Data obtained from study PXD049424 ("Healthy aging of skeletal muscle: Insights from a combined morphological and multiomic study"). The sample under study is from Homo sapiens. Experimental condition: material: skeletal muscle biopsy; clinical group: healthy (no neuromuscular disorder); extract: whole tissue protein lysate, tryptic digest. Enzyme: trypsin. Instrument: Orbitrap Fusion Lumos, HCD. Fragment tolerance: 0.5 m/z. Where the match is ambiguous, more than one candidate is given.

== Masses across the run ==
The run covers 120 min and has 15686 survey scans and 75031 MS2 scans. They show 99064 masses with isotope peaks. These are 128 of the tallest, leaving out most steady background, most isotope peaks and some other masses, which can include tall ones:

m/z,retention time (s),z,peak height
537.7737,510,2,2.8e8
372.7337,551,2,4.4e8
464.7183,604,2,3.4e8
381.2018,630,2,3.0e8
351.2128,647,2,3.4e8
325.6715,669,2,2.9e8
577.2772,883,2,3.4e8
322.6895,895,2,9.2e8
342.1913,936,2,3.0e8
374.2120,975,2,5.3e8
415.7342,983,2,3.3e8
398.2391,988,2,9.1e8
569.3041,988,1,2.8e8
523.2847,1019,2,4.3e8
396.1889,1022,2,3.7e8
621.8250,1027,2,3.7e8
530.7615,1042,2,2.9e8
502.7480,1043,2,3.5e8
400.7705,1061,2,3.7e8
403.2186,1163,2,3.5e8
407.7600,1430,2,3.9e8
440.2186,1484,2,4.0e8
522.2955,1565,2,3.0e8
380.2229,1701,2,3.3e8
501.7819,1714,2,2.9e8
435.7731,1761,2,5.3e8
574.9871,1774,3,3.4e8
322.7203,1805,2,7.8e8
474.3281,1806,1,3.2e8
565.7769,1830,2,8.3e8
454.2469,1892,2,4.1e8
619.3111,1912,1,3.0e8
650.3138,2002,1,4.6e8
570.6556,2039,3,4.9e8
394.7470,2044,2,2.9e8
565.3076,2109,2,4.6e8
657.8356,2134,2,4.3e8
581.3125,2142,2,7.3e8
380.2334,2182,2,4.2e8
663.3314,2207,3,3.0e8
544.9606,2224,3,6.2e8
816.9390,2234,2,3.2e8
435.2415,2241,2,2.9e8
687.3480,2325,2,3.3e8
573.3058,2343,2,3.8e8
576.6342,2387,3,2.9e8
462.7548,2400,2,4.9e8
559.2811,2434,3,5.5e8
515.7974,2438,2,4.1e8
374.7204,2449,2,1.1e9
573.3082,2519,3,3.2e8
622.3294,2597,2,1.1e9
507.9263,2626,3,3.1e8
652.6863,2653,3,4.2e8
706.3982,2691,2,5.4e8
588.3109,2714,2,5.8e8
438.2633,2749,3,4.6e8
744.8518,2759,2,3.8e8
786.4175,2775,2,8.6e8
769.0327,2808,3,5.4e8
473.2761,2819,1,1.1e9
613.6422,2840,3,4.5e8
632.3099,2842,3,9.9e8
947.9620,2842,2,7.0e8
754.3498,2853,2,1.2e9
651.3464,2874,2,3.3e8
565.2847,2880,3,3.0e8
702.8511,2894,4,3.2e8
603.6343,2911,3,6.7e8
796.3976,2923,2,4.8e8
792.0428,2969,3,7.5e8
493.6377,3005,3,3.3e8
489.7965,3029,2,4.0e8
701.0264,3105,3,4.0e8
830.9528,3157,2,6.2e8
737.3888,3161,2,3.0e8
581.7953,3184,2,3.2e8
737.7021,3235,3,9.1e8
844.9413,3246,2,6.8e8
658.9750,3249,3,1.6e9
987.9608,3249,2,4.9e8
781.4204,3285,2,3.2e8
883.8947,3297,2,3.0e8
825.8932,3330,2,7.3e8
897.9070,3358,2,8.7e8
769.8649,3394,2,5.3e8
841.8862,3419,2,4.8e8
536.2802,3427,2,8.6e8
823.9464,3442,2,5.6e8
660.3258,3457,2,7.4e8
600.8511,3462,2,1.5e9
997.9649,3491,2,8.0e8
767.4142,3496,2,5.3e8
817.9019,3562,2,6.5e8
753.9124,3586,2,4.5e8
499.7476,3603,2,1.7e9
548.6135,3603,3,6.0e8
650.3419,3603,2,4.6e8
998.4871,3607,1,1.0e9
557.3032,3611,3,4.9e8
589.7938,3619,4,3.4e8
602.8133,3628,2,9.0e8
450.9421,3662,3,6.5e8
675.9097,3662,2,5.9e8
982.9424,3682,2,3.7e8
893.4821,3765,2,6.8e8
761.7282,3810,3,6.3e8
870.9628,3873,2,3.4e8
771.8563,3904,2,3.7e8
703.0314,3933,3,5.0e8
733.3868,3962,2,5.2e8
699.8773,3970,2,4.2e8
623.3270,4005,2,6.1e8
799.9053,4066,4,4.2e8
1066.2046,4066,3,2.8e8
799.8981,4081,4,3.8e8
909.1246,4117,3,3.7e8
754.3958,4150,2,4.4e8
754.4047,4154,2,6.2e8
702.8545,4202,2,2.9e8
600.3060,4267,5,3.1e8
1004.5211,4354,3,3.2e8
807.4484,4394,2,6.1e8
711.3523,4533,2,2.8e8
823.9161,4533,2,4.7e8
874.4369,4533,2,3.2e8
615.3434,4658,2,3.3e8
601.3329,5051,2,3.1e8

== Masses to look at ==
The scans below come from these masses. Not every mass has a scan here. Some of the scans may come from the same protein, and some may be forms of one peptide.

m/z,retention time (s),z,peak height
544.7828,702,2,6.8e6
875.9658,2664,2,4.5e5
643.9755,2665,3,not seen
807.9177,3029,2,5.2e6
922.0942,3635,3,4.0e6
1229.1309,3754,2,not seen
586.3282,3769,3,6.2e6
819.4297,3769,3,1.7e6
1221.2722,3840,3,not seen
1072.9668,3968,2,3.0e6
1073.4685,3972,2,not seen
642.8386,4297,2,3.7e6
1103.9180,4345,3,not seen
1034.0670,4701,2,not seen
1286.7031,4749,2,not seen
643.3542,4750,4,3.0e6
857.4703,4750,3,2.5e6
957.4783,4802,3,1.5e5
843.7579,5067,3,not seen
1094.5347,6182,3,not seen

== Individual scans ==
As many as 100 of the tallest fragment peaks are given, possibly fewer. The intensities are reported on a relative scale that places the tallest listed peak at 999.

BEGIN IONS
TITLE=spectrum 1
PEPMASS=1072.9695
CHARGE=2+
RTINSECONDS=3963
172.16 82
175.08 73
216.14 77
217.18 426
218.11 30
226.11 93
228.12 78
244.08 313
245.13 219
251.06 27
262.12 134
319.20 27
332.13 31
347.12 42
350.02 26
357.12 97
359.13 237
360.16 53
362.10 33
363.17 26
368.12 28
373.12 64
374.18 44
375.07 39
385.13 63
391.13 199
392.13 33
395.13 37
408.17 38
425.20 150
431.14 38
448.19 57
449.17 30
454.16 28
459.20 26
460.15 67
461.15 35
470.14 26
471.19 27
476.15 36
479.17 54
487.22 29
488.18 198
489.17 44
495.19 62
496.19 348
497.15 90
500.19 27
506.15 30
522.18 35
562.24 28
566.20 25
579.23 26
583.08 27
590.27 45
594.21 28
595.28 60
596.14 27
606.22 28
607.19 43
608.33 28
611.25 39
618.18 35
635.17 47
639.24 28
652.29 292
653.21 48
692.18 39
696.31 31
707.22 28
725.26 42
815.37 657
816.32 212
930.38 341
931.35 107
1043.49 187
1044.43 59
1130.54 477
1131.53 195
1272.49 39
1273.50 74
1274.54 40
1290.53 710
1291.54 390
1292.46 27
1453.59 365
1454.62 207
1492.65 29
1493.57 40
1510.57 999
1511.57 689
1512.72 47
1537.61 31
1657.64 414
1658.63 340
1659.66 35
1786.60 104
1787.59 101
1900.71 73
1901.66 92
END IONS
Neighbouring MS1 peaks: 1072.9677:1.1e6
Candidate: MINEFGYC[+57.0215]SLDYGVAYSR
Estimated probability: 99%
Protein: Titin (TTN, Q8WZ42)
Peak labels: 175.08 (y_1+); 262.12 (y_2+); 425.20 (y_3+); 496.19 (y_4+); 595.28 (y_5+); 652.29 (y_6+); 815.37 (y_7+); 930.38 (y_8+); 1043.49 (y_9+); 522.18 (y_9++); 1130.54 (y_10+); 1290.53 (y_11+); 1453.59 (y_12+); 1510.57 (y_13+); 1657.64 (y_14+); 1786.60 (y_15+); 1900.71 (y_16+); 359.13 (b_3+); 488.18 (b_4+); 635.17 (b_5+); 692.18 (b_6+); 244.08 (y_2-H2O+); 408.17 (y_3-NH3+); 479.17 (y_4-NH3+); 1272.49 (y_11-H2O+); 1273.50 (y_11-NH3+); 1492.65 (y_13-H2O+); 470.14 (b_4-H2O+); 471.19 (b_4-NH3+); 618.18 (b_5-NH3+); 217.18 (a_2+); 460.15 (a_4+); 607.19 (a_5+); 360.16 (b_3+ M+1); 489.17 (b_4+ M+1); 497.15 (y_4+ M+1); 596.14 (y_5+ M+1); 653.21 (y_6+ M+1); 816.32 (y_7+ M+1); 931.35 (y_8+ M+1); 1044.43 (y_9+ M+1); 1131.53 (y_10+ M+1); 1274.54 (y_11-NH3+ M+1); 1291.54 (y_11+ M+1); 1454.62 (y_12+ M+1); 1511.57 (y_13+ M+1); 1658.63 (y_14+ M+1); 1787.59 (y_15+ M+1); 1901.66 (y_16+ M+1)

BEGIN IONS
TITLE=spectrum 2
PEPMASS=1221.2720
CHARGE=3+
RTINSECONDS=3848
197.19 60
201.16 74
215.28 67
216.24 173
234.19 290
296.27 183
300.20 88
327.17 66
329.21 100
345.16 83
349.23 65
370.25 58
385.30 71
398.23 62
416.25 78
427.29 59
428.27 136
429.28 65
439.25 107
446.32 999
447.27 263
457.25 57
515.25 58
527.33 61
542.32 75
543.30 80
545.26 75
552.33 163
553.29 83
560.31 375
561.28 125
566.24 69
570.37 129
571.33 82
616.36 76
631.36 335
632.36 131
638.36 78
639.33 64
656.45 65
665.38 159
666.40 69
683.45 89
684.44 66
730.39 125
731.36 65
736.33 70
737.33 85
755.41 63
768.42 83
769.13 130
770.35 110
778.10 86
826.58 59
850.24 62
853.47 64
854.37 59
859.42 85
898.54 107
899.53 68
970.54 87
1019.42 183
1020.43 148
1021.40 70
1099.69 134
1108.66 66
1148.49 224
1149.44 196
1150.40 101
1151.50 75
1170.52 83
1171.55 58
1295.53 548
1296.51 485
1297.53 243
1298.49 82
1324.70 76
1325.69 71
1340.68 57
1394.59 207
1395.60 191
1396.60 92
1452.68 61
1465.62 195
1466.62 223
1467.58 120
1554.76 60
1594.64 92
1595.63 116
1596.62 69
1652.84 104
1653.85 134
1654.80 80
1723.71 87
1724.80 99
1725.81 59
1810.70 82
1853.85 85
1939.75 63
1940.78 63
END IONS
Candidate: LTVAGGAISKPLTDQTVAESQEAVFEC[+57.0215]EVANPDSK
Estimated probability: 99%
Protein: Titin (TTN, Q8WZ42)
Peak labels: 234.19 (y_2+); 349.23 (y_3+); 446.32 (y_4+); 560.31 (y_5+); 631.36 (y_6+); 730.39 (y_7+); 859.42 (y_8+); 1019.42 (y_9+); 1148.49 (y_10+); 1295.53 (y_11+); 1394.59 (y_12+); 1465.62 (y_13+); 1594.64 (y_14+); 215.28 (b_2+); 385.30 (b_4+); 570.37 (b_7+); 683.45 (b_8+); 898.54 (b_10+); 1108.66 (b_12+); 1324.70 (b_14+); 1452.68 (b_15+); 1652.84 (b_17+); 970.54 (b_20++); 1466.62 (b_28++); 428.27 (y_4-H2O+); 543.30 (y_5-NH3+); 197.19 (b_2-H2O+); 296.27 (b_3-H2O+); 552.33 (b_7-H2O+); 665.38 (b_8-H2O+); 447.27 (y_4+ M+1); 561.28 (y_5+ M+1); 632.36 (y_6+ M+1); 666.40 (b_8-H2O+ M+1); 731.36 (y_7+ M+1); 899.53 (b_10+ M+1); 1020.43 (y_9+ M+1); 1149.44 (y_10+ M+1); 1296.51 (y_11+ M+1); 1325.69 (b_14+ M+1); 1395.60 (y_12+ M+1)

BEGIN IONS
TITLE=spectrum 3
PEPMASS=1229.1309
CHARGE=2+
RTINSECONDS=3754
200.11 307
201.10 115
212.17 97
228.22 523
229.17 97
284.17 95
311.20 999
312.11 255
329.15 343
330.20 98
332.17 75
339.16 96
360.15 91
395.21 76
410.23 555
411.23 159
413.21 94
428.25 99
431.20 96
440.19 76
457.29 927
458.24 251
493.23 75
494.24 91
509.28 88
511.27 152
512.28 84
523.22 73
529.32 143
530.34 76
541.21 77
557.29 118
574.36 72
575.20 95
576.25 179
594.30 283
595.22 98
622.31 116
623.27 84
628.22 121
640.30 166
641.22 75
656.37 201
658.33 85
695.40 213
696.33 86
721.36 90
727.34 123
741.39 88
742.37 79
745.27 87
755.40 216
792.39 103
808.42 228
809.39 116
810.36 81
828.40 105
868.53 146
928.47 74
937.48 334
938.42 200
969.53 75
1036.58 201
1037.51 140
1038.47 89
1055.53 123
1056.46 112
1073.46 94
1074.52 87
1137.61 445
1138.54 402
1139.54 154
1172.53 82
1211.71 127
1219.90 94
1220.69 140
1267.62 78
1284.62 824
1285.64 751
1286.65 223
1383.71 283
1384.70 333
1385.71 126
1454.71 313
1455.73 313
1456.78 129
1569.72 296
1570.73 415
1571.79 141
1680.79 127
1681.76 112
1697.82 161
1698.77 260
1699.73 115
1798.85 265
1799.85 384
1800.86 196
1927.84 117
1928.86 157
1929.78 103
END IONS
Candidate: NLTVTETQDAVFTVELTHPNVK at M+1
Estimated probability: 50%
Alternatives: another sequence or form (prob. 50%)
Protein: Titin (TTN, Q8WZ42), if the peptide is right
Peak labels: 360.15 (y_3+); 457.29 (y_4+); 594.30 (y_5+); 695.40 (y_6+); 808.42 (y_7+); 937.48 (y_8+); 1036.58 (y_9+); 1137.61 (y_10+); 1284.62 (y_11+); 1383.71 (y_12+); 1454.71 (y_13+); 1569.72 (y_14+); 1697.82 (y_15+); 1798.85 (y_16+); 1927.84 (y_17+); 329.15 (b_3+); 428.25 (b_4+); 529.32 (b_5+); 658.33 (b_6+); 1073.46 (b_10+); 1172.53 (b_11+); 440.19 (y_4-NH3+); 576.25 (y_5-H2O+); 1267.62 (y_11-NH3+); 1680.79 (y_15-NH3+); 311.20 (b_3-H2O+); 410.23 (b_4-H2O+); 511.27 (b_5-H2O+); 640.30 (b_6-H2O+); 741.39 (b_7-H2O+); 200.11 (a_2+); 228.22 (b_2+ or y_2-H2O+); 1055.53 (b_10-H2O+ or y_19-H2O++); 458.24 (y_4+ M+1); 595.22 (y_5+ M+1); 696.33 (y_6+ M+1); 809.39 (y_7+ M+1); 938.42 (y_8+ M+1); 1037.51 (y_9+ M+1); 1138.54 (y_10+ M+1); 1285.64 (y_11+ M+1); 1455.73 (y_13+ M+1); 1681.76 (y_15-NH3+ M+1); 1928.86 (y_17+ M+1)

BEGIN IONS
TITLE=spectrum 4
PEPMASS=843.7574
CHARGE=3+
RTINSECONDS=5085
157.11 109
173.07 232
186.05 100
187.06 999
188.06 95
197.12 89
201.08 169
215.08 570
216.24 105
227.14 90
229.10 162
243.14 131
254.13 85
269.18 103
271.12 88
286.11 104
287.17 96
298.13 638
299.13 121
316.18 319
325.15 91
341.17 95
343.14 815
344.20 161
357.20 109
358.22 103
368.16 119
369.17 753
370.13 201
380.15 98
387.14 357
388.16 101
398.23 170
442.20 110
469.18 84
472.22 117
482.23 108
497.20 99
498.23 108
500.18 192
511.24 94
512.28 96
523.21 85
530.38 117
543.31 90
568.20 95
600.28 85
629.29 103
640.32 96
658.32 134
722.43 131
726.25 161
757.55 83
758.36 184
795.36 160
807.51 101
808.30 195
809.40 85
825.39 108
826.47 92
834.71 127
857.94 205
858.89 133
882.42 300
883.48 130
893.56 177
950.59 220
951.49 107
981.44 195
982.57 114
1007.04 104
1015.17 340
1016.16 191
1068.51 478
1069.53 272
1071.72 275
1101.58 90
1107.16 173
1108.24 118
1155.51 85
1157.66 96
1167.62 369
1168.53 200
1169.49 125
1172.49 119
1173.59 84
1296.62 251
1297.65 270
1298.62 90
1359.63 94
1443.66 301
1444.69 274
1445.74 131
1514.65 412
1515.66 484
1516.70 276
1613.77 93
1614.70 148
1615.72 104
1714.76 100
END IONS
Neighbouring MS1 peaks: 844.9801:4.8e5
Candidate: DVTALENATVAFEVSVSHDTVPVK at M+1
Estimated probability: 75%
Alternatives: DVTALEN[+0.9840]ATVAFEVSVSHDTVPVK (prob. 10%)
Protein: Titin (TTN, Q8WZ42)
Peak labels under the best match: 343.14 (y_3+); 442.20 (y_4+); 543.31 (y_5+); 658.32 (y_6+); 795.36 (y_7+); 398.23 (y_7++); 882.42 (y_8+); 981.44 (y_9+); 1068.51 (y_10+); 1167.62 (y_11+); 1296.62 (y_12+); 1443.66 (y_13+); 722.43 (y_13++); 1514.65 (y_14+); 758.36 (y_14++); 1613.77 (y_15+); 807.51 (y_15++); 1714.76 (y_16+); 857.94 (y_16++); 893.56 (y_17++); 950.59 (y_18++); 1015.17 (y_19++); 1071.72 (y_20++); 1107.16 (y_21++); 1157.66 (y_22++); 215.08 (b_2+); 316.18 (b_3+); 387.14 (b_4+); 500.18 (b_5+); 629.29 (b_6+); 229.10 (y_2-NH3+); 325.15 (y_3-H2O+); 298.13 (b_3-H2O+); 369.17 (b_4-H2O+); 726.25 (b_7-NH3+); 187.06 (a_2+); 472.22 (a_5+); 370.13 (b_4-H2O+ M+1); 388.16 (b_4+ M+1); 883.48 (y_8+ M+1); 982.57 (y_9+ M+1); 1069.53 (y_10+ M+1); 1168.53 (y_11+ M+1); 1444.69 (y_13+ M+1); 1515.66 (y_14+ M+1)

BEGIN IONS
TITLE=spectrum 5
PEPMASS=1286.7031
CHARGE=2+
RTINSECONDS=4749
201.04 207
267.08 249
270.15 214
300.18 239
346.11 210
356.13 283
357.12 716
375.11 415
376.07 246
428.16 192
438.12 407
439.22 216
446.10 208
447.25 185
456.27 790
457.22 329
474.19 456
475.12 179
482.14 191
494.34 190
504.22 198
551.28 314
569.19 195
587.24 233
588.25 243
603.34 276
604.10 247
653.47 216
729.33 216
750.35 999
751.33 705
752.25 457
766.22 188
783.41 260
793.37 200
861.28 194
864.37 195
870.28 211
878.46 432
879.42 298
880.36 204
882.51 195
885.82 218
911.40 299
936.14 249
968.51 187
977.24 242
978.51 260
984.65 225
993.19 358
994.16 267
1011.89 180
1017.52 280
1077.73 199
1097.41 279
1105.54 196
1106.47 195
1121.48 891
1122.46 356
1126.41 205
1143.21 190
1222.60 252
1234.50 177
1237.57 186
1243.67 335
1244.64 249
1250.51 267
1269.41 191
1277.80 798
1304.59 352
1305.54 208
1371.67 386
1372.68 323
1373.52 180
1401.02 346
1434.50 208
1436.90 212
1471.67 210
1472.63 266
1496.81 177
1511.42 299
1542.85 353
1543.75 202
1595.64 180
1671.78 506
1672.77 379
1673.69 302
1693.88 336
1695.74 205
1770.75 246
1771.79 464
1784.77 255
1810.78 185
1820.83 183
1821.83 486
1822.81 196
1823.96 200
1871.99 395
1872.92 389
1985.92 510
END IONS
Candidate: SSISVILTVEAVEHQ[+0.9840]VKPMFVEK at M+1
Estimated probability: 90%
Protein: Titin (TTN, Q8WZ42)
Peak labels: 750.35 (y_6+); 878.46 (y_7+); 1243.67 (y_10+); 1372.68 (y_11+); 1471.67 (y_12+); 1542.85 (y_13+); 1671.78 (y_14+); 1770.75 (y_15+); 885.82 (y_15++); 1871.99 (y_16+); 993.19 (y_17++); 474.19 (b_5+); 587.24 (b_6+); 1693.88 (b_16+); 1821.83 (b_17+); 504.22 (y_4-H2O+); 270.15 (b_3-H2O+); 357.12 (b_4-H2O+); 456.27 (b_5-H2O+); 569.19 (b_6-H2O+); 783.41 (b_8-H2O+); 882.51 (b_9-H2O+); 375.11 (b_4+ or y_3+); 457.22 (b_5-H2O+ M+1); 475.12 (b_5+ M+1); 879.42 (y_7+ M+1); 1244.64 (y_10+ M+1); 1373.52 (y_11+ M+1); 1543.75 (y_13+ M+1); 1672.77 (y_14+ M+1); 1822.81 (b_17+ M+1); 1872.92 (y_16+ M+1)

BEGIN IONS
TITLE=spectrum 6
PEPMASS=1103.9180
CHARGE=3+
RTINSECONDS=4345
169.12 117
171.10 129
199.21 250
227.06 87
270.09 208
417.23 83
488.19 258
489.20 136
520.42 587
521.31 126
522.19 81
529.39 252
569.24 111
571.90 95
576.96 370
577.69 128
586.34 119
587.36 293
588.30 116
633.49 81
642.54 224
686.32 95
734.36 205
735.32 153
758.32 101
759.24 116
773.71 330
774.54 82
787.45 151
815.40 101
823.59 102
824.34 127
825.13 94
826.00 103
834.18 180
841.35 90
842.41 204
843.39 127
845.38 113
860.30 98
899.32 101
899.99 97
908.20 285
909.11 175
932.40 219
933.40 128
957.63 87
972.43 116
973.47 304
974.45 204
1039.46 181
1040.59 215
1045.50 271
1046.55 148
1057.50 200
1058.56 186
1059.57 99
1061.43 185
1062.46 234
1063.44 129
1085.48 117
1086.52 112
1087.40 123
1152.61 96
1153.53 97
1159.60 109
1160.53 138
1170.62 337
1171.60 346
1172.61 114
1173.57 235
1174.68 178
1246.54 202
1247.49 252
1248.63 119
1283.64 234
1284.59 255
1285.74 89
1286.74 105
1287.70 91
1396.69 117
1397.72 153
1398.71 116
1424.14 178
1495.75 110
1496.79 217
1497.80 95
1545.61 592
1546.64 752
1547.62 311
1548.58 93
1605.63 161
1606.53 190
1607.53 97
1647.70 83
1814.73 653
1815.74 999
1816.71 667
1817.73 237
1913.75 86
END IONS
Candidate: VVIKEDGTQSLIIVPATPSDSGEWTVVAQNR
Estimated probability: 99%
Protein: Titin (TTN, Q8WZ42)
Peak labels: 417.23 (y_3+); 488.19 (y_4+); 587.36 (y_5+); 686.32 (y_6+); 787.45 (y_7+); 973.47 (y_8+); 1159.60 (y_10+); 1246.54 (y_11+); 1545.61 (y_14+); 773.71 (y_14++); 1814.73 (y_17+); 908.20 (y_17++); 1913.75 (y_18+); 957.63 (y_18++); 199.21 (b_2+); 842.41 (b_8+); 1057.50 (b_10+); 529.39 (b_10++); 1283.64 (b_12+); 642.54 (b_12++); 1396.69 (b_13+); 1495.75 (b_14+); 1085.48 (y_9-NH3+); 1039.46 (b_10-H2O+); 1152.61 (b_11-H2O+); 1153.53 (b_11-NH3+); 171.10 (a_2+); 569.24 (b_5+ or y_5-H2O+); 823.59 (b_16-H2O++ or y_15++); 1170.62 (b_11+ or y_22++); 588.30 (y_5+ M+1); 843.39 (b_8+ M+1); 974.45 (y_8+ M+1)

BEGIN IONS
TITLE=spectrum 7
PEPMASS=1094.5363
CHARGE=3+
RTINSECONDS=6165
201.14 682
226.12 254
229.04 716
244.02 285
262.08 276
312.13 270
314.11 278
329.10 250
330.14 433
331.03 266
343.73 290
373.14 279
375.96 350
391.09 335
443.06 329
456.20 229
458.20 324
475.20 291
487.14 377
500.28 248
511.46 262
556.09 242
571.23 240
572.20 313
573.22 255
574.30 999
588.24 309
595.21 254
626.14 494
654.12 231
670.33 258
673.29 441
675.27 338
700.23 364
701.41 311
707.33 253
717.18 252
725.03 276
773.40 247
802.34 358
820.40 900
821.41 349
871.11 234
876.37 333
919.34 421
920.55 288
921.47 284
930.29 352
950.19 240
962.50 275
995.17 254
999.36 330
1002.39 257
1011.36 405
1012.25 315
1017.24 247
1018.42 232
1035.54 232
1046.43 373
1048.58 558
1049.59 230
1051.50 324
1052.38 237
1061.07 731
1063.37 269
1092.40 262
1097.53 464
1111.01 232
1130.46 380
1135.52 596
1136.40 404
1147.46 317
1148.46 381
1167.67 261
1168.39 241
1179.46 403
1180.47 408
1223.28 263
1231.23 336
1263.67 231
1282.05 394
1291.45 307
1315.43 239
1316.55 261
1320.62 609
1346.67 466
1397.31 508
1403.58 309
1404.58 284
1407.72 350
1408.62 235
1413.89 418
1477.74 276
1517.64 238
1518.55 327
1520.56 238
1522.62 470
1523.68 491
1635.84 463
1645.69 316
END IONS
Candidate: DLTC[+57.0215]TETQNVVFEVELSHSGIDVLWN[+0.9840]FK
Estimated probability: 65%
Alternatives: another sequence or form (prob. 35%)
Protein: Titin (TTN, Q8WZ42), if the peptide is right
Peak labels: 595.21 (y_4+); 1035.54 (y_8+); 1092.40 (y_9+); 1179.46 (y_10+); 1316.55 (y_11+); 1403.58 (y_12+); 1645.69 (y_14+); 1011.36 (y_17++); 707.33 (y_18+++); 1231.23 (y_21++); 1282.05 (y_22++); 229.04 (b_2+); 330.14 (b_3+); 1063.37 (b_9+); 1180.47 (b_21++); 391.09 (y_3-H2O+); 312.13 (b_3-H2O+); 1520.56 (b_13-NH3+); 201.14 (a_2+); 1404.58 (y_12+ M+1)

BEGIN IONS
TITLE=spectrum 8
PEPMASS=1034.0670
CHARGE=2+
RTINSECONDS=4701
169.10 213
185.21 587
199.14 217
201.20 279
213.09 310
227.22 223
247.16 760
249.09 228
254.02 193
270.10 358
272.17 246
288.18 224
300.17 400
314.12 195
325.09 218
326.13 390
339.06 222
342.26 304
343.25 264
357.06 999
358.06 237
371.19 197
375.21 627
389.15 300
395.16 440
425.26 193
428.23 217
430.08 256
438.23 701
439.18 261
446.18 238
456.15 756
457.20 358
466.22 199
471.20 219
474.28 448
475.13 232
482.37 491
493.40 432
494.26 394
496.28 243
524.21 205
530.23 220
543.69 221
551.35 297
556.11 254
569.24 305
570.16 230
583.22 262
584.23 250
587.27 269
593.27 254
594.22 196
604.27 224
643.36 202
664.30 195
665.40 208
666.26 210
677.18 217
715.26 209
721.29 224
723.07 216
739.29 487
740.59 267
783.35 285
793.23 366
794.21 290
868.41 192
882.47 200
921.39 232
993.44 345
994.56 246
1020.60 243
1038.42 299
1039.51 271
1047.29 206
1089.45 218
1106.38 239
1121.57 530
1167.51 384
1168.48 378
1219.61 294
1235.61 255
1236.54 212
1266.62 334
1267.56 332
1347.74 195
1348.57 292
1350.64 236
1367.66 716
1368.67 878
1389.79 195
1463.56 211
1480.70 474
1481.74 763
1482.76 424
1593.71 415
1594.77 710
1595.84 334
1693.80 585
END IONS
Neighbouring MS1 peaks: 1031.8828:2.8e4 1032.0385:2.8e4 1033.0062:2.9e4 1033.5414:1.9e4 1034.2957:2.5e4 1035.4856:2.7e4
Candidate: SSISVILTVEAVEHQVKPM
Estimated probability: 99%
Protein: Titin (TTN, Q8WZ42)
Peak labels: 247.16 (y_2+); 739.29 (y_6+); 868.41 (y_7+); 1038.42 (y_9+); 1167.51 (y_10+); 1266.62 (y_11+); 1367.66 (y_12+); 1480.70 (y_13+); 1593.71 (y_14+); 288.18 (b_3+); 587.27 (b_6+); 721.29 (y_6-H2O+); 1350.64 (y_12-NH3+); 270.10 (b_3-H2O+); 569.24 (b_6-H2O+); 783.35 (b_8-H2O+); 882.47 (b_9-H2O+); 446.18 (a_5+); 357.06 (b_4-H2O+ or y_3-H2O+); 375.21 (y_3+ or b_4+); 456.15 (b_5-H2O+ or y_4-H2O+); 474.28 (y_4+ or b_5+); 1267.56 (y_11+ M+1)

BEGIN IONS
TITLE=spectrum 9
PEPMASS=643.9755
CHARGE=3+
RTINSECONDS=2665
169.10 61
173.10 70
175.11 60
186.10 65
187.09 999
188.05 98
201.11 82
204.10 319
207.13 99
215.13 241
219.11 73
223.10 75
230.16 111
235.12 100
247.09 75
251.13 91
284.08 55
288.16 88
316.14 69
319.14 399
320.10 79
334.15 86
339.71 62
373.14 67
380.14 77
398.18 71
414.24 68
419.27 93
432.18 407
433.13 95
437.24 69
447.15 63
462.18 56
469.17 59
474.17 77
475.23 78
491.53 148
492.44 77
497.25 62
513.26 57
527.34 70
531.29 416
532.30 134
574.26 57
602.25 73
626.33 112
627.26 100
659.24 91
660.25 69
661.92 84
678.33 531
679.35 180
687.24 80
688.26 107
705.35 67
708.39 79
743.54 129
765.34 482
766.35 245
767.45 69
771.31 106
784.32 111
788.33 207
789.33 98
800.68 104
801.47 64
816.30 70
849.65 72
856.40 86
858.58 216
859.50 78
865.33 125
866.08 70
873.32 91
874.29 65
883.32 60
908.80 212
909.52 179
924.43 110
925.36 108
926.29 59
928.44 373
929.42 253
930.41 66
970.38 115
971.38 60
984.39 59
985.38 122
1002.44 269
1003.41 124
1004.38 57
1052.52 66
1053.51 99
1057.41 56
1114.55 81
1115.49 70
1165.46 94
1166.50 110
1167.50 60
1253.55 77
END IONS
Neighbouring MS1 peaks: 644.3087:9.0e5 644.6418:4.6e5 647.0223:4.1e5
Candidate: DVTKEDQGEYSFVIDGK
Estimated probability: 99%
Protein: Titin (TTN, Q8WZ42)
Peak labels: 204.10 (y_2+); 319.14 (y_3+); 432.18 (y_4+); 531.29 (y_5+); 678.33 (y_6+); 339.71 (y_6++); 765.34 (y_7+); 928.44 (y_8+); 1057.41 (y_9+); 1114.55 (y_10+); 858.58 (y_15++); 215.13 (b_2+); 316.14 (b_3+); 688.26 (b_6+); 816.30 (b_7+); 873.32 (b_8+); 437.24 (b_8++); 1002.44 (b_9+); 1165.46 (b_10+); 186.10 (y_2-H2O+); 414.24 (y_4-H2O+); 513.26 (y_5-H2O+); 984.39 (b_9-H2O+); 985.38 (b_9-NH3+); 574.26 (b_10-H2O++); 187.09 (a_2+); 288.16 (a_3+); 788.33 (a_7+); 433.13 (y_4+ M+1); 532.30 (y_5+ M+1); 766.35 (y_7+ M+1); 874.29 (b_8+ M+1); 929.42 (y_8+ M+1); 1003.41 (b_9+ M+1); 1115.49 (y_10+ M+1)

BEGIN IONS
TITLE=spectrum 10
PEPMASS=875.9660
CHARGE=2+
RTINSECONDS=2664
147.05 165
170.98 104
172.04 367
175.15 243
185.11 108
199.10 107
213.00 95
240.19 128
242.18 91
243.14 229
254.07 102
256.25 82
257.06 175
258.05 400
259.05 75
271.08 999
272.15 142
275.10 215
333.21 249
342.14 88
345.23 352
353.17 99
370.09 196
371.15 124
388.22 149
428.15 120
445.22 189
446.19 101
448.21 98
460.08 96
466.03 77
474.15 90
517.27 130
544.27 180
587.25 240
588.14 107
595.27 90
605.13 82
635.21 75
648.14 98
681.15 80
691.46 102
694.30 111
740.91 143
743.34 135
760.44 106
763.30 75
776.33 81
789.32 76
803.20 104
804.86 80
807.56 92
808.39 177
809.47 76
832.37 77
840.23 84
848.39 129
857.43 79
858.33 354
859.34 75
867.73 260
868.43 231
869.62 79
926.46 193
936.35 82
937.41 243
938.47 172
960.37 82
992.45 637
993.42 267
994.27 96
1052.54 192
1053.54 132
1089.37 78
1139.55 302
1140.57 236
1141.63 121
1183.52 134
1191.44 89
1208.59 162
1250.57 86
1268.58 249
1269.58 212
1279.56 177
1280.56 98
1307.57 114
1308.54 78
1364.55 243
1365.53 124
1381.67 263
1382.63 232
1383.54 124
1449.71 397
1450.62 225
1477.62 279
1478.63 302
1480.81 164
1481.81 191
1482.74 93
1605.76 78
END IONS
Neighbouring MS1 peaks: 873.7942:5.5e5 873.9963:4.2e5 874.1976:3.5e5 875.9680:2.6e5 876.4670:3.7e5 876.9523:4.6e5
Candidate: NGVVLESN[+0.9840]EKYAISVK
Estimated probability: 90%
Protein: Titin (TTN, Q8WZ42)
Peak labels: 147.05 (y_1+); 333.21 (y_3+); 517.27 (y_5+); 808.39 (y_7+); 937.41 (y_8+); 1052.54 (y_9+); 1139.55 (y_10+); 1268.58 (y_11+); 635.21 (y_11++); 1381.67 (y_12+); 691.46 (y_12++); 1480.81 (y_13+); 740.91 (y_13++); 172.04 (b_2+); 271.08 (b_3+); 370.09 (b_4+); 1250.57 (y_11-H2O+); 254.07 (b_3-NH3+); 353.17 (b_4-NH3+); 595.27 (b_6-NH3+); 926.46 (b_9-NH3+); 243.14 (a_3+); 342.14 (a_4+); 809.47 (y_7+ M+1); 938.47 (y_8+ M+1); 1053.54 (y_9+ M+1); 1140.57 (y_10+ M+1); 1269.58 (y_11+ M+1); 1382.63 (y_12+ M+1)

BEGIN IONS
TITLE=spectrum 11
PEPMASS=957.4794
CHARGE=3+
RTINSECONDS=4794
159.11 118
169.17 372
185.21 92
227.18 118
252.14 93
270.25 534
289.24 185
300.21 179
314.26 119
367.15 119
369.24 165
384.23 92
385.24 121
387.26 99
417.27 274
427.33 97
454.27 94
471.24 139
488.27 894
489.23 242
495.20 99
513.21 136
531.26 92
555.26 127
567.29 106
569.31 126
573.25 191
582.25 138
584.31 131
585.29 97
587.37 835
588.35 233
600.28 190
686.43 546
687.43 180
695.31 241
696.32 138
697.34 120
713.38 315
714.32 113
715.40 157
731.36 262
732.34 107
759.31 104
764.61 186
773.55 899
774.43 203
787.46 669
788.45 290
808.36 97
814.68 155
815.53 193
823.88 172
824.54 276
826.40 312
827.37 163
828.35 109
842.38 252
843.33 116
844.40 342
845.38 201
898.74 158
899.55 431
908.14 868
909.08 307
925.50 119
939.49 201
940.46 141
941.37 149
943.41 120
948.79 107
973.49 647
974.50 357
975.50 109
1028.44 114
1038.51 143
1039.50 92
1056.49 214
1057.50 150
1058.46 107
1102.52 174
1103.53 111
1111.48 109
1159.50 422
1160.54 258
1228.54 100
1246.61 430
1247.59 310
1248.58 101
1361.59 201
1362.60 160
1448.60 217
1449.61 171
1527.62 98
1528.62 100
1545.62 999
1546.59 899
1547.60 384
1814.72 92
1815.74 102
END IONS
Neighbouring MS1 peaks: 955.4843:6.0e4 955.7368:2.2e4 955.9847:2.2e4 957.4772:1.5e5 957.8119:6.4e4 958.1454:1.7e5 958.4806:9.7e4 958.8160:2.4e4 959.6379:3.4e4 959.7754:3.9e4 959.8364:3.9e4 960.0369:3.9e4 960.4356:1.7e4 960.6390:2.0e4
Relative to scan 6, the neutral mass is about 439.32 Da lighter. The peaks in common include scan 6's y_6+, y_7+, y_8+, y_10+, y_11+, y_14+, y_14++ and y_17++. Shifted by that mass: scan 6's b_12+ to 844.40 (b_8+ here), b_14+ to 1056.49 (b_10+ here).
Candidate: EDGTQSLIIVPATPSDSGEWTVVAQNR
Estimated probability: 99%
Protein: Titin (TTN, Q8WZ42)
Peak labels: 289.24 (y_2+); 417.27 (y_3+); 488.27 (y_4+); 587.37 (y_5+); 686.43 (y_6+); 787.46 (y_7+); 973.49 (y_8+); 1102.52 (y_9+); 1159.50 (y_10+); 1246.61 (y_11+); 1361.59 (y_12+); 1448.60 (y_13+); 1545.62 (y_14+); 773.55 (y_14++); 823.88 (y_15++); 908.14 (y_17++); 531.26 (b_5+); 731.36 (b_7+); 844.40 (b_8+); 1056.49 (b_10+); 471.24 (y_4-NH3+); 569.31 (y_5-H2O+); 513.21 (b_5-H2O+); 600.28 (b_6-H2O+); 713.38 (b_7-H2O+); 826.40 (b_8-H2O+); 939.49 (b_9-H2O+); 1038.51 (b_10-H2O+); 159.11 (imm W); 489.23 (y_4+ M+1); 588.35 (y_5+ M+1); 687.43 (y_6+ M+1); 732.34 (b_7+ M+1); 788.45 (y_7+ M+1); 845.38 (b_8+ M+1); 974.50 (y_8+ M+1); 1057.50 (b_10+ M+1); 1103.53 (y_9+ M+1); 1160.54 (y_10+ M+1); 1247.59 (y_11+ M+1); 1362.60 (y_12+ M+1); 1449.61 (y_13+ M+1); 1546.59 (y_14+ M+1)

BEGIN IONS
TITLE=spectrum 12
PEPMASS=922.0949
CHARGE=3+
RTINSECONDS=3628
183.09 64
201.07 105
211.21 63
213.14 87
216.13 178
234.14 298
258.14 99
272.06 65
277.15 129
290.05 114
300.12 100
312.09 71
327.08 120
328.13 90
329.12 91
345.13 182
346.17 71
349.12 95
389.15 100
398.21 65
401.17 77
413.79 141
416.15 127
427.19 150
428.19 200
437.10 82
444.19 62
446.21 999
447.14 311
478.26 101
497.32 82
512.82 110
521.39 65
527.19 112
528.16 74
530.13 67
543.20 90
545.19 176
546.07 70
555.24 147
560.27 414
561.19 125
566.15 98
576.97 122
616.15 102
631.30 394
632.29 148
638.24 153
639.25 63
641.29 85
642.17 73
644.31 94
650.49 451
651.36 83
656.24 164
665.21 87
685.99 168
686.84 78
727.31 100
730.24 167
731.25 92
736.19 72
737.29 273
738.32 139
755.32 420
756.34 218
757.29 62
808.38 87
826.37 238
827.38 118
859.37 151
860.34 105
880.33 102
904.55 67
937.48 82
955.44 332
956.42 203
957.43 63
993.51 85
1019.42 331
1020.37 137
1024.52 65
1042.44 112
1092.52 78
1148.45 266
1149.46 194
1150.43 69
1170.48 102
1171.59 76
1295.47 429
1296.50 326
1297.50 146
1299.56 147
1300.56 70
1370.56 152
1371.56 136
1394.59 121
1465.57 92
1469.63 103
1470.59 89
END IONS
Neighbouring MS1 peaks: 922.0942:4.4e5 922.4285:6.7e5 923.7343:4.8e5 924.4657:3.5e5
Compared with scan 2, the neutral mass is about 897.53 Da lighter. Shared peaks include that scan's y_6+, y_7+, y_8+, y_9+, y_10+, y_11+, y_12+ and y_13+. Shifted by that mass: that scan's b_12+ to 211.21 (b_2+ here), b_14+ to 427.19 (b_4+ here), b_15+ to 555.24 (b_5+ here), b_17+ to 755.32 (b_7+ here).
Candidate: PLTDQTVAESQEAVFEC[+57.0215]EVANPDSK
Estimated probability: 99%
Protein: Titin (TTN, Q8WZ42)
Peak labels: 234.14 (y_2+); 349.12 (y_3+); 446.21 (y_4+); 560.27 (y_5+); 631.30 (y_6+); 730.24 (y_7+); 859.37 (y_8+); 1019.42 (y_9+); 1148.45 (y_10+); 1295.47 (y_11+); 1394.59 (y_12+); 1465.57 (y_13+); 211.21 (b_2+); 312.09 (b_3+); 427.19 (b_4+); 555.24 (b_5+); 656.24 (b_6+); 755.32 (b_7+); 826.37 (b_8+); 955.44 (b_9+); 1042.44 (b_10+); 1170.48 (b_11+); 1299.56 (b_12+); 650.49 (b_12++); 1370.56 (b_13+); 685.99 (b_13++); 1469.63 (b_14+); 216.13 (y_2-H2O+); 428.19 (y_4-H2O+); 543.20 (y_5-NH3+); 638.24 (b_6-H2O+); 808.38 (b_8-H2O+); 937.48 (b_9-H2O+); 1024.52 (b_10-H2O+); 641.29 (b_12-H2O++); 183.09 (a_2+); 447.14 (y_4+ M+1); 561.19 (y_5+ M+1); 632.29 (y_6+ M+1); 731.25 (y_7+ M+1); 756.34 (b_7+ M+1); 827.38 (b_8+ M+1); 860.34 (y_8+ M+1); 956.42 (b_9+ M+1); 1020.37 (y_9+ M+1); 1149.46 (y_10+ M+1); 1171.59 (b_11+ M+1); 1296.50 (y_11+ M+1); 1371.56 (b_13+ M+1); 1470.59 (b_14+ M+1)

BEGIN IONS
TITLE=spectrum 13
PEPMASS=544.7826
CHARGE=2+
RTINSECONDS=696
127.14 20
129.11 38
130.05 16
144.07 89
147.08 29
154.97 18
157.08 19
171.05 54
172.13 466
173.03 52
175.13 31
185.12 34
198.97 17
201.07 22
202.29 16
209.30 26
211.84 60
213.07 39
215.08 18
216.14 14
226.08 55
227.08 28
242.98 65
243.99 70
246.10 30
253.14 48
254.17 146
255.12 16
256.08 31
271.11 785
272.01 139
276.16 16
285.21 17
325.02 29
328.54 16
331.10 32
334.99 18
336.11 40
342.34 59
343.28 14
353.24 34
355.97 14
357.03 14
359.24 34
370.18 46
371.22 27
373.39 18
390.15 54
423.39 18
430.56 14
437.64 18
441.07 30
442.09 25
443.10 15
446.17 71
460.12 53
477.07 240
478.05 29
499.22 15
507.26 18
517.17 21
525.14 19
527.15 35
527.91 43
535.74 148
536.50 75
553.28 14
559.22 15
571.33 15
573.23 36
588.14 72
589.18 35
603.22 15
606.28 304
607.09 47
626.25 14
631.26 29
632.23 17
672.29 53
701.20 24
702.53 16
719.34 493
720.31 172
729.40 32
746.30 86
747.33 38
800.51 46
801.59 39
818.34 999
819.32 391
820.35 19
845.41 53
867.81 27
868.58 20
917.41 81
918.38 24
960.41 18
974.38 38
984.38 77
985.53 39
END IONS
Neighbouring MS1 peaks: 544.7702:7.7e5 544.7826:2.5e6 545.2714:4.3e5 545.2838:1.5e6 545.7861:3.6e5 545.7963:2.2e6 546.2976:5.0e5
Relative to scan 10, this peptide measures about 662.37 Da lighter. The peaks in common include scan 10's b_2+, b_3+, b_4+ and y_1+. Shifted by that mass: scan 10's y_9+ to 390.15 (y_3+ here), y_10+ to 477.07 (y_4+ here), y_11+ to 606.28 (y_5+ here), y_12+ to 719.34 (y_6+ here), y_13+ to 818.34 (y_7+ here).
Candidate: NGVVLESNEK
Estimated probability: 99%
Protein: Titin (TTN, Q8WZ42)
Peak labels: 147.08 (y_1+); 390.15 (y_3+); 477.07 (y_4+); 606.28 (y_5+); 719.34 (y_6+); 818.34 (y_7+); 917.41 (y_8+); 172.13 (b_2+); 271.11 (b_3+); 370.18 (b_4+); 129.11 (y_1-H2O+); 588.14 (y_5-H2O+); 253.14 (b_3-H2O+); 254.17 (b_3-NH3+); 353.24 (b_4-NH3+); 144.07 (a_2+); 535.74 (parent-H2O++); 478.05 (y_4+ M+1); 607.09 (y_5+ M+1); 720.31 (y_6+ M+1); 819.32 (y_7+ M+1); 918.38 (y_8+ M+1)

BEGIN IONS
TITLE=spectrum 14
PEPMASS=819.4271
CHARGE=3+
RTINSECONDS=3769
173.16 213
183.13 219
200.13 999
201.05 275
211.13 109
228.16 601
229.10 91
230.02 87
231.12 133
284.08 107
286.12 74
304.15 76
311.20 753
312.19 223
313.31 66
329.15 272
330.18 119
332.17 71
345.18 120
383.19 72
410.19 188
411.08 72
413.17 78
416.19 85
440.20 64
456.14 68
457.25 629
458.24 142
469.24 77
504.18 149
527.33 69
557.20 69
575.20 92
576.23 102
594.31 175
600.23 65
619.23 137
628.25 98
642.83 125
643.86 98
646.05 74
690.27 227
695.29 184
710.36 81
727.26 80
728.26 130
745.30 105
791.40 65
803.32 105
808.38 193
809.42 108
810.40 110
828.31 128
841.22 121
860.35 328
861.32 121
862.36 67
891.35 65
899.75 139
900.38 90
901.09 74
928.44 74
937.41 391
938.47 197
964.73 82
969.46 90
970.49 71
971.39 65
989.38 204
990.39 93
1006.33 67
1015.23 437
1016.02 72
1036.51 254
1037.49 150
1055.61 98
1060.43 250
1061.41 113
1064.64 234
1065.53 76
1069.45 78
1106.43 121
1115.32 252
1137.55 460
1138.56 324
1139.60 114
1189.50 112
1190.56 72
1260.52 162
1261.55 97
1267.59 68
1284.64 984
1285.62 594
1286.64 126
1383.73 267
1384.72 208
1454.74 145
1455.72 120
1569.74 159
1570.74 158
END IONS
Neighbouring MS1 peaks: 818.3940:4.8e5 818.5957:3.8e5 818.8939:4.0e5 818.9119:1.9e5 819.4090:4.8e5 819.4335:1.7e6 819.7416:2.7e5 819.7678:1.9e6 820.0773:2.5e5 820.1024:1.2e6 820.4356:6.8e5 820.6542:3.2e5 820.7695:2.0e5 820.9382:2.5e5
Candidate: NLTVTETQDAVFTVELTHPNVK
Estimated probability: 99%
Protein: Titin (TTN, Q8WZ42)
Peak labels: 457.25 (y_4+); 594.31 (y_5+); 695.29 (y_6+); 808.38 (y_7+); 937.41 (y_8+); 469.24 (y_8++); 1036.51 (y_9+); 1137.55 (y_10+); 1284.64 (y_11+); 642.83 (y_11++); 1383.73 (y_12+); 1454.74 (y_13+); 728.26 (y_13++); 1569.74 (y_14+); 900.38 (y_16++); 600.23 (y_16+++); 964.73 (y_17++); 1015.23 (y_18++); 1064.64 (y_19++); 1115.32 (y_20++); 329.15 (b_3+); 440.20 (y_4-NH3+); 791.40 (y_7-NH3+); 1267.59 (y_11-NH3+); 211.13 (b_2-NH3+); 311.20 (b_3-H2O+); 410.19 (b_4-H2O+); 200.13 (a_2+); 228.16 (b_2+ or y_2-H2O+); 1055.61 (y_19-H2O++ or b_10-H2O+); 411.08 (b_4-H2O+ M+1); 458.24 (y_4+ M+1); 809.42 (y_7+ M+1); 938.47 (y_8+ M+1); 1037.49 (y_9+ M+1); 1138.56 (y_10+ M+1); 1285.62 (y_11+ M+1); 1384.72 (y_12+ M+1); 1455.72 (y_13+ M+1); 1570.74 (y_14+ M+1)

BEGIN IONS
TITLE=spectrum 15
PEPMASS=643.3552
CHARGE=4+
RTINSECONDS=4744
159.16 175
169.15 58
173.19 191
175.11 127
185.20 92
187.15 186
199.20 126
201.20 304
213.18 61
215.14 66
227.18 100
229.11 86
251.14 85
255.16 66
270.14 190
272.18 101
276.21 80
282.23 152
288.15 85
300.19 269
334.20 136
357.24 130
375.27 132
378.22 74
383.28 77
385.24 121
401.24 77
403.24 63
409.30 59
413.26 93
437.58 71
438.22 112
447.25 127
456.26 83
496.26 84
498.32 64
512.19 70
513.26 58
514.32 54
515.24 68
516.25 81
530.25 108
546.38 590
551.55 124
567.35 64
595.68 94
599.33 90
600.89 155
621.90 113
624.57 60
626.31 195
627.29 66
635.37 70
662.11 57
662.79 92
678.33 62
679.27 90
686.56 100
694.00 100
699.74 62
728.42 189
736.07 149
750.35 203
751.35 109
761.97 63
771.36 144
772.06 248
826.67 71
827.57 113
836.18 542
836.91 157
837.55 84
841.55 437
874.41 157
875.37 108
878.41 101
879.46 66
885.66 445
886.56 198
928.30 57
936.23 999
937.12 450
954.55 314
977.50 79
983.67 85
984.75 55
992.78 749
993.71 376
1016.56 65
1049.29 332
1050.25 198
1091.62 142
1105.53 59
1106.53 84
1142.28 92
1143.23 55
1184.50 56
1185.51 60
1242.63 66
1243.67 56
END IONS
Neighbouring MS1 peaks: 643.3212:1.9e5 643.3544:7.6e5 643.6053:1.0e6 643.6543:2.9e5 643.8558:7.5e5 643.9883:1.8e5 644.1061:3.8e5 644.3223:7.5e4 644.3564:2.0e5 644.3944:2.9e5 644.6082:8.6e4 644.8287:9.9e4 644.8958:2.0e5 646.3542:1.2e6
Relative to scan 8, this peptide measures about 503.27 Da heavier. The peaks in common include scan 8's b_3+. Shifted by that mass: scan 8's y_2+ to 750.35 (y_6+ here), y_6+ to 1242.63 (y_10+ here).
Candidate: SSISVILTVEAVEHQVKPMFVEK
Estimated probability: 99%
Protein: Titin (TTN, Q8WZ42)
Peak labels: 276.21 (y_2+); 750.35 (y_6+); 878.41 (y_7+); 977.50 (y_8+); 1105.53 (y_9+); 1242.63 (y_10+); 621.90 (y_10++); 686.56 (y_11++); 736.07 (y_12++); 771.36 (y_13++); 836.18 (y_14++); 885.66 (y_15++); 936.23 (y_16++); 992.78 (y_17++); 1049.29 (y_18++); 1142.28 (y_20++); 175.11 (b_2+); 288.15 (b_3+); 635.37 (y_5-H2O+); 270.14 (b_3-H2O+); 456.26 (b_5-H2O+); 357.24 (y_3-H2O+ or b_4-H2O+); 375.27 (y_3+ or b_4+); 751.35 (y_6+ M+1); 879.46 (y_7+ M+1); 1243.67 (y_10+ M+1)

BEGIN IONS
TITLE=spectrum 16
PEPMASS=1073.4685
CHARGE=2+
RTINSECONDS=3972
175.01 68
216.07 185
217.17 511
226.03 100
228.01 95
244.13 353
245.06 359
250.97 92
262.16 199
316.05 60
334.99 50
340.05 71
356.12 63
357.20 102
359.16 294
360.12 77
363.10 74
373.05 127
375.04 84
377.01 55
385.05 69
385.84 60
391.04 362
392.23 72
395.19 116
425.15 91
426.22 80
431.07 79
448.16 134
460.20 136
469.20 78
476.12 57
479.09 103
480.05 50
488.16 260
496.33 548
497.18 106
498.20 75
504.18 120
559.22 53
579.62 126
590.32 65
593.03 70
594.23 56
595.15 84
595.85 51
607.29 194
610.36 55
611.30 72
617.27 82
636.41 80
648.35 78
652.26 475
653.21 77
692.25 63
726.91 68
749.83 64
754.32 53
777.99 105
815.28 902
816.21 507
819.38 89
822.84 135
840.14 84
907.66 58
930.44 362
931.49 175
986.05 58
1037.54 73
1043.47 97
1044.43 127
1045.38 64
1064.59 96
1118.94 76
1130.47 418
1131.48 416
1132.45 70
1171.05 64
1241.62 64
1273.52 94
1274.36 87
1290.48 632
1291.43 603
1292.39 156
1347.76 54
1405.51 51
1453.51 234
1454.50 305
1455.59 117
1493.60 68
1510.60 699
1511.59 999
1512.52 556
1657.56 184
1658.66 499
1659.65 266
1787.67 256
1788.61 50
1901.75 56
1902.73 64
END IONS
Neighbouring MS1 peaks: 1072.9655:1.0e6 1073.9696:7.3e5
Candidate: no peptide assigned

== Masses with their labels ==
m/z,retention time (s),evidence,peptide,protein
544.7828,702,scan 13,NGVVLESNEK,TTN
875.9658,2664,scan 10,NGVVLESN[+0.9840]EKYAISVK,TTN
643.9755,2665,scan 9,DVTKEDQGEYSFVIDGK,TTN
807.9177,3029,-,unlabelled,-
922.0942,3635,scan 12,PLTDQTVAESQEAVFEC[+57.0215]EVANPDSK,TTN
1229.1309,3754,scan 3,NLTVTETQDAVFTVELTHPNVK at M+1 (uncertain),"TTN, if the peptide is right"
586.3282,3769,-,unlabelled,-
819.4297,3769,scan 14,NLTVTETQDAVFTVELTHPNVK,TTN
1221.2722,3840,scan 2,LTVAGGAISKPLTDQTVAESQEAVFEC[+57.0215]EVANPDSK,TTN
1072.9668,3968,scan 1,MINEFGYC[+57.0215]SLDYGVAYSR,TTN
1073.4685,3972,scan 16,unlabelled,-
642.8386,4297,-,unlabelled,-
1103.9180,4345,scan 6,VVIKEDGTQSLIIVPATPSDSGEWTVVAQNR,TTN
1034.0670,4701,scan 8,SSISVILTVEAVEHQVKPM,TTN
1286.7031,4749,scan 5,SSISVILTVEAVEHQ[+0.9840]VKPMFVEK at M+1,TTN
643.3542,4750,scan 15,SSISVILTVEAVEHQVKPMFVEK,TTN
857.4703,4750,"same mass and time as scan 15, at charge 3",SSISVILTVEAVEHQVKPMFVEK,TTN
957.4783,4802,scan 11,EDGTQSLIIVPATPSDSGEWTVVAQNR,TTN
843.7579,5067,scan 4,DVTALENATVAFEVSVSHDTVPVK at M+1 (uncertain),TTN
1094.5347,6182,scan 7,DLTC[+57.0215]TETQNVVFEVELSHSGIDVLWN[+0.9840]FK (uncertain),"TTN, if the peptide is right"

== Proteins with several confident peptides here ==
- Scans 1, 2, 4, 5, 6, 8, 9, 10, 11, 12, 13, 14 and 15: 12 peptides of Titin (TTN, Q8WZ42). These scans cover residues 1505-1535, 1539-1561, 1753-1770, 2327-2343, 2615-2649, 2715-2736, 2743-2758 and 2803-2826 of its 34350 residues. Scans 3 and 7 may belong here too.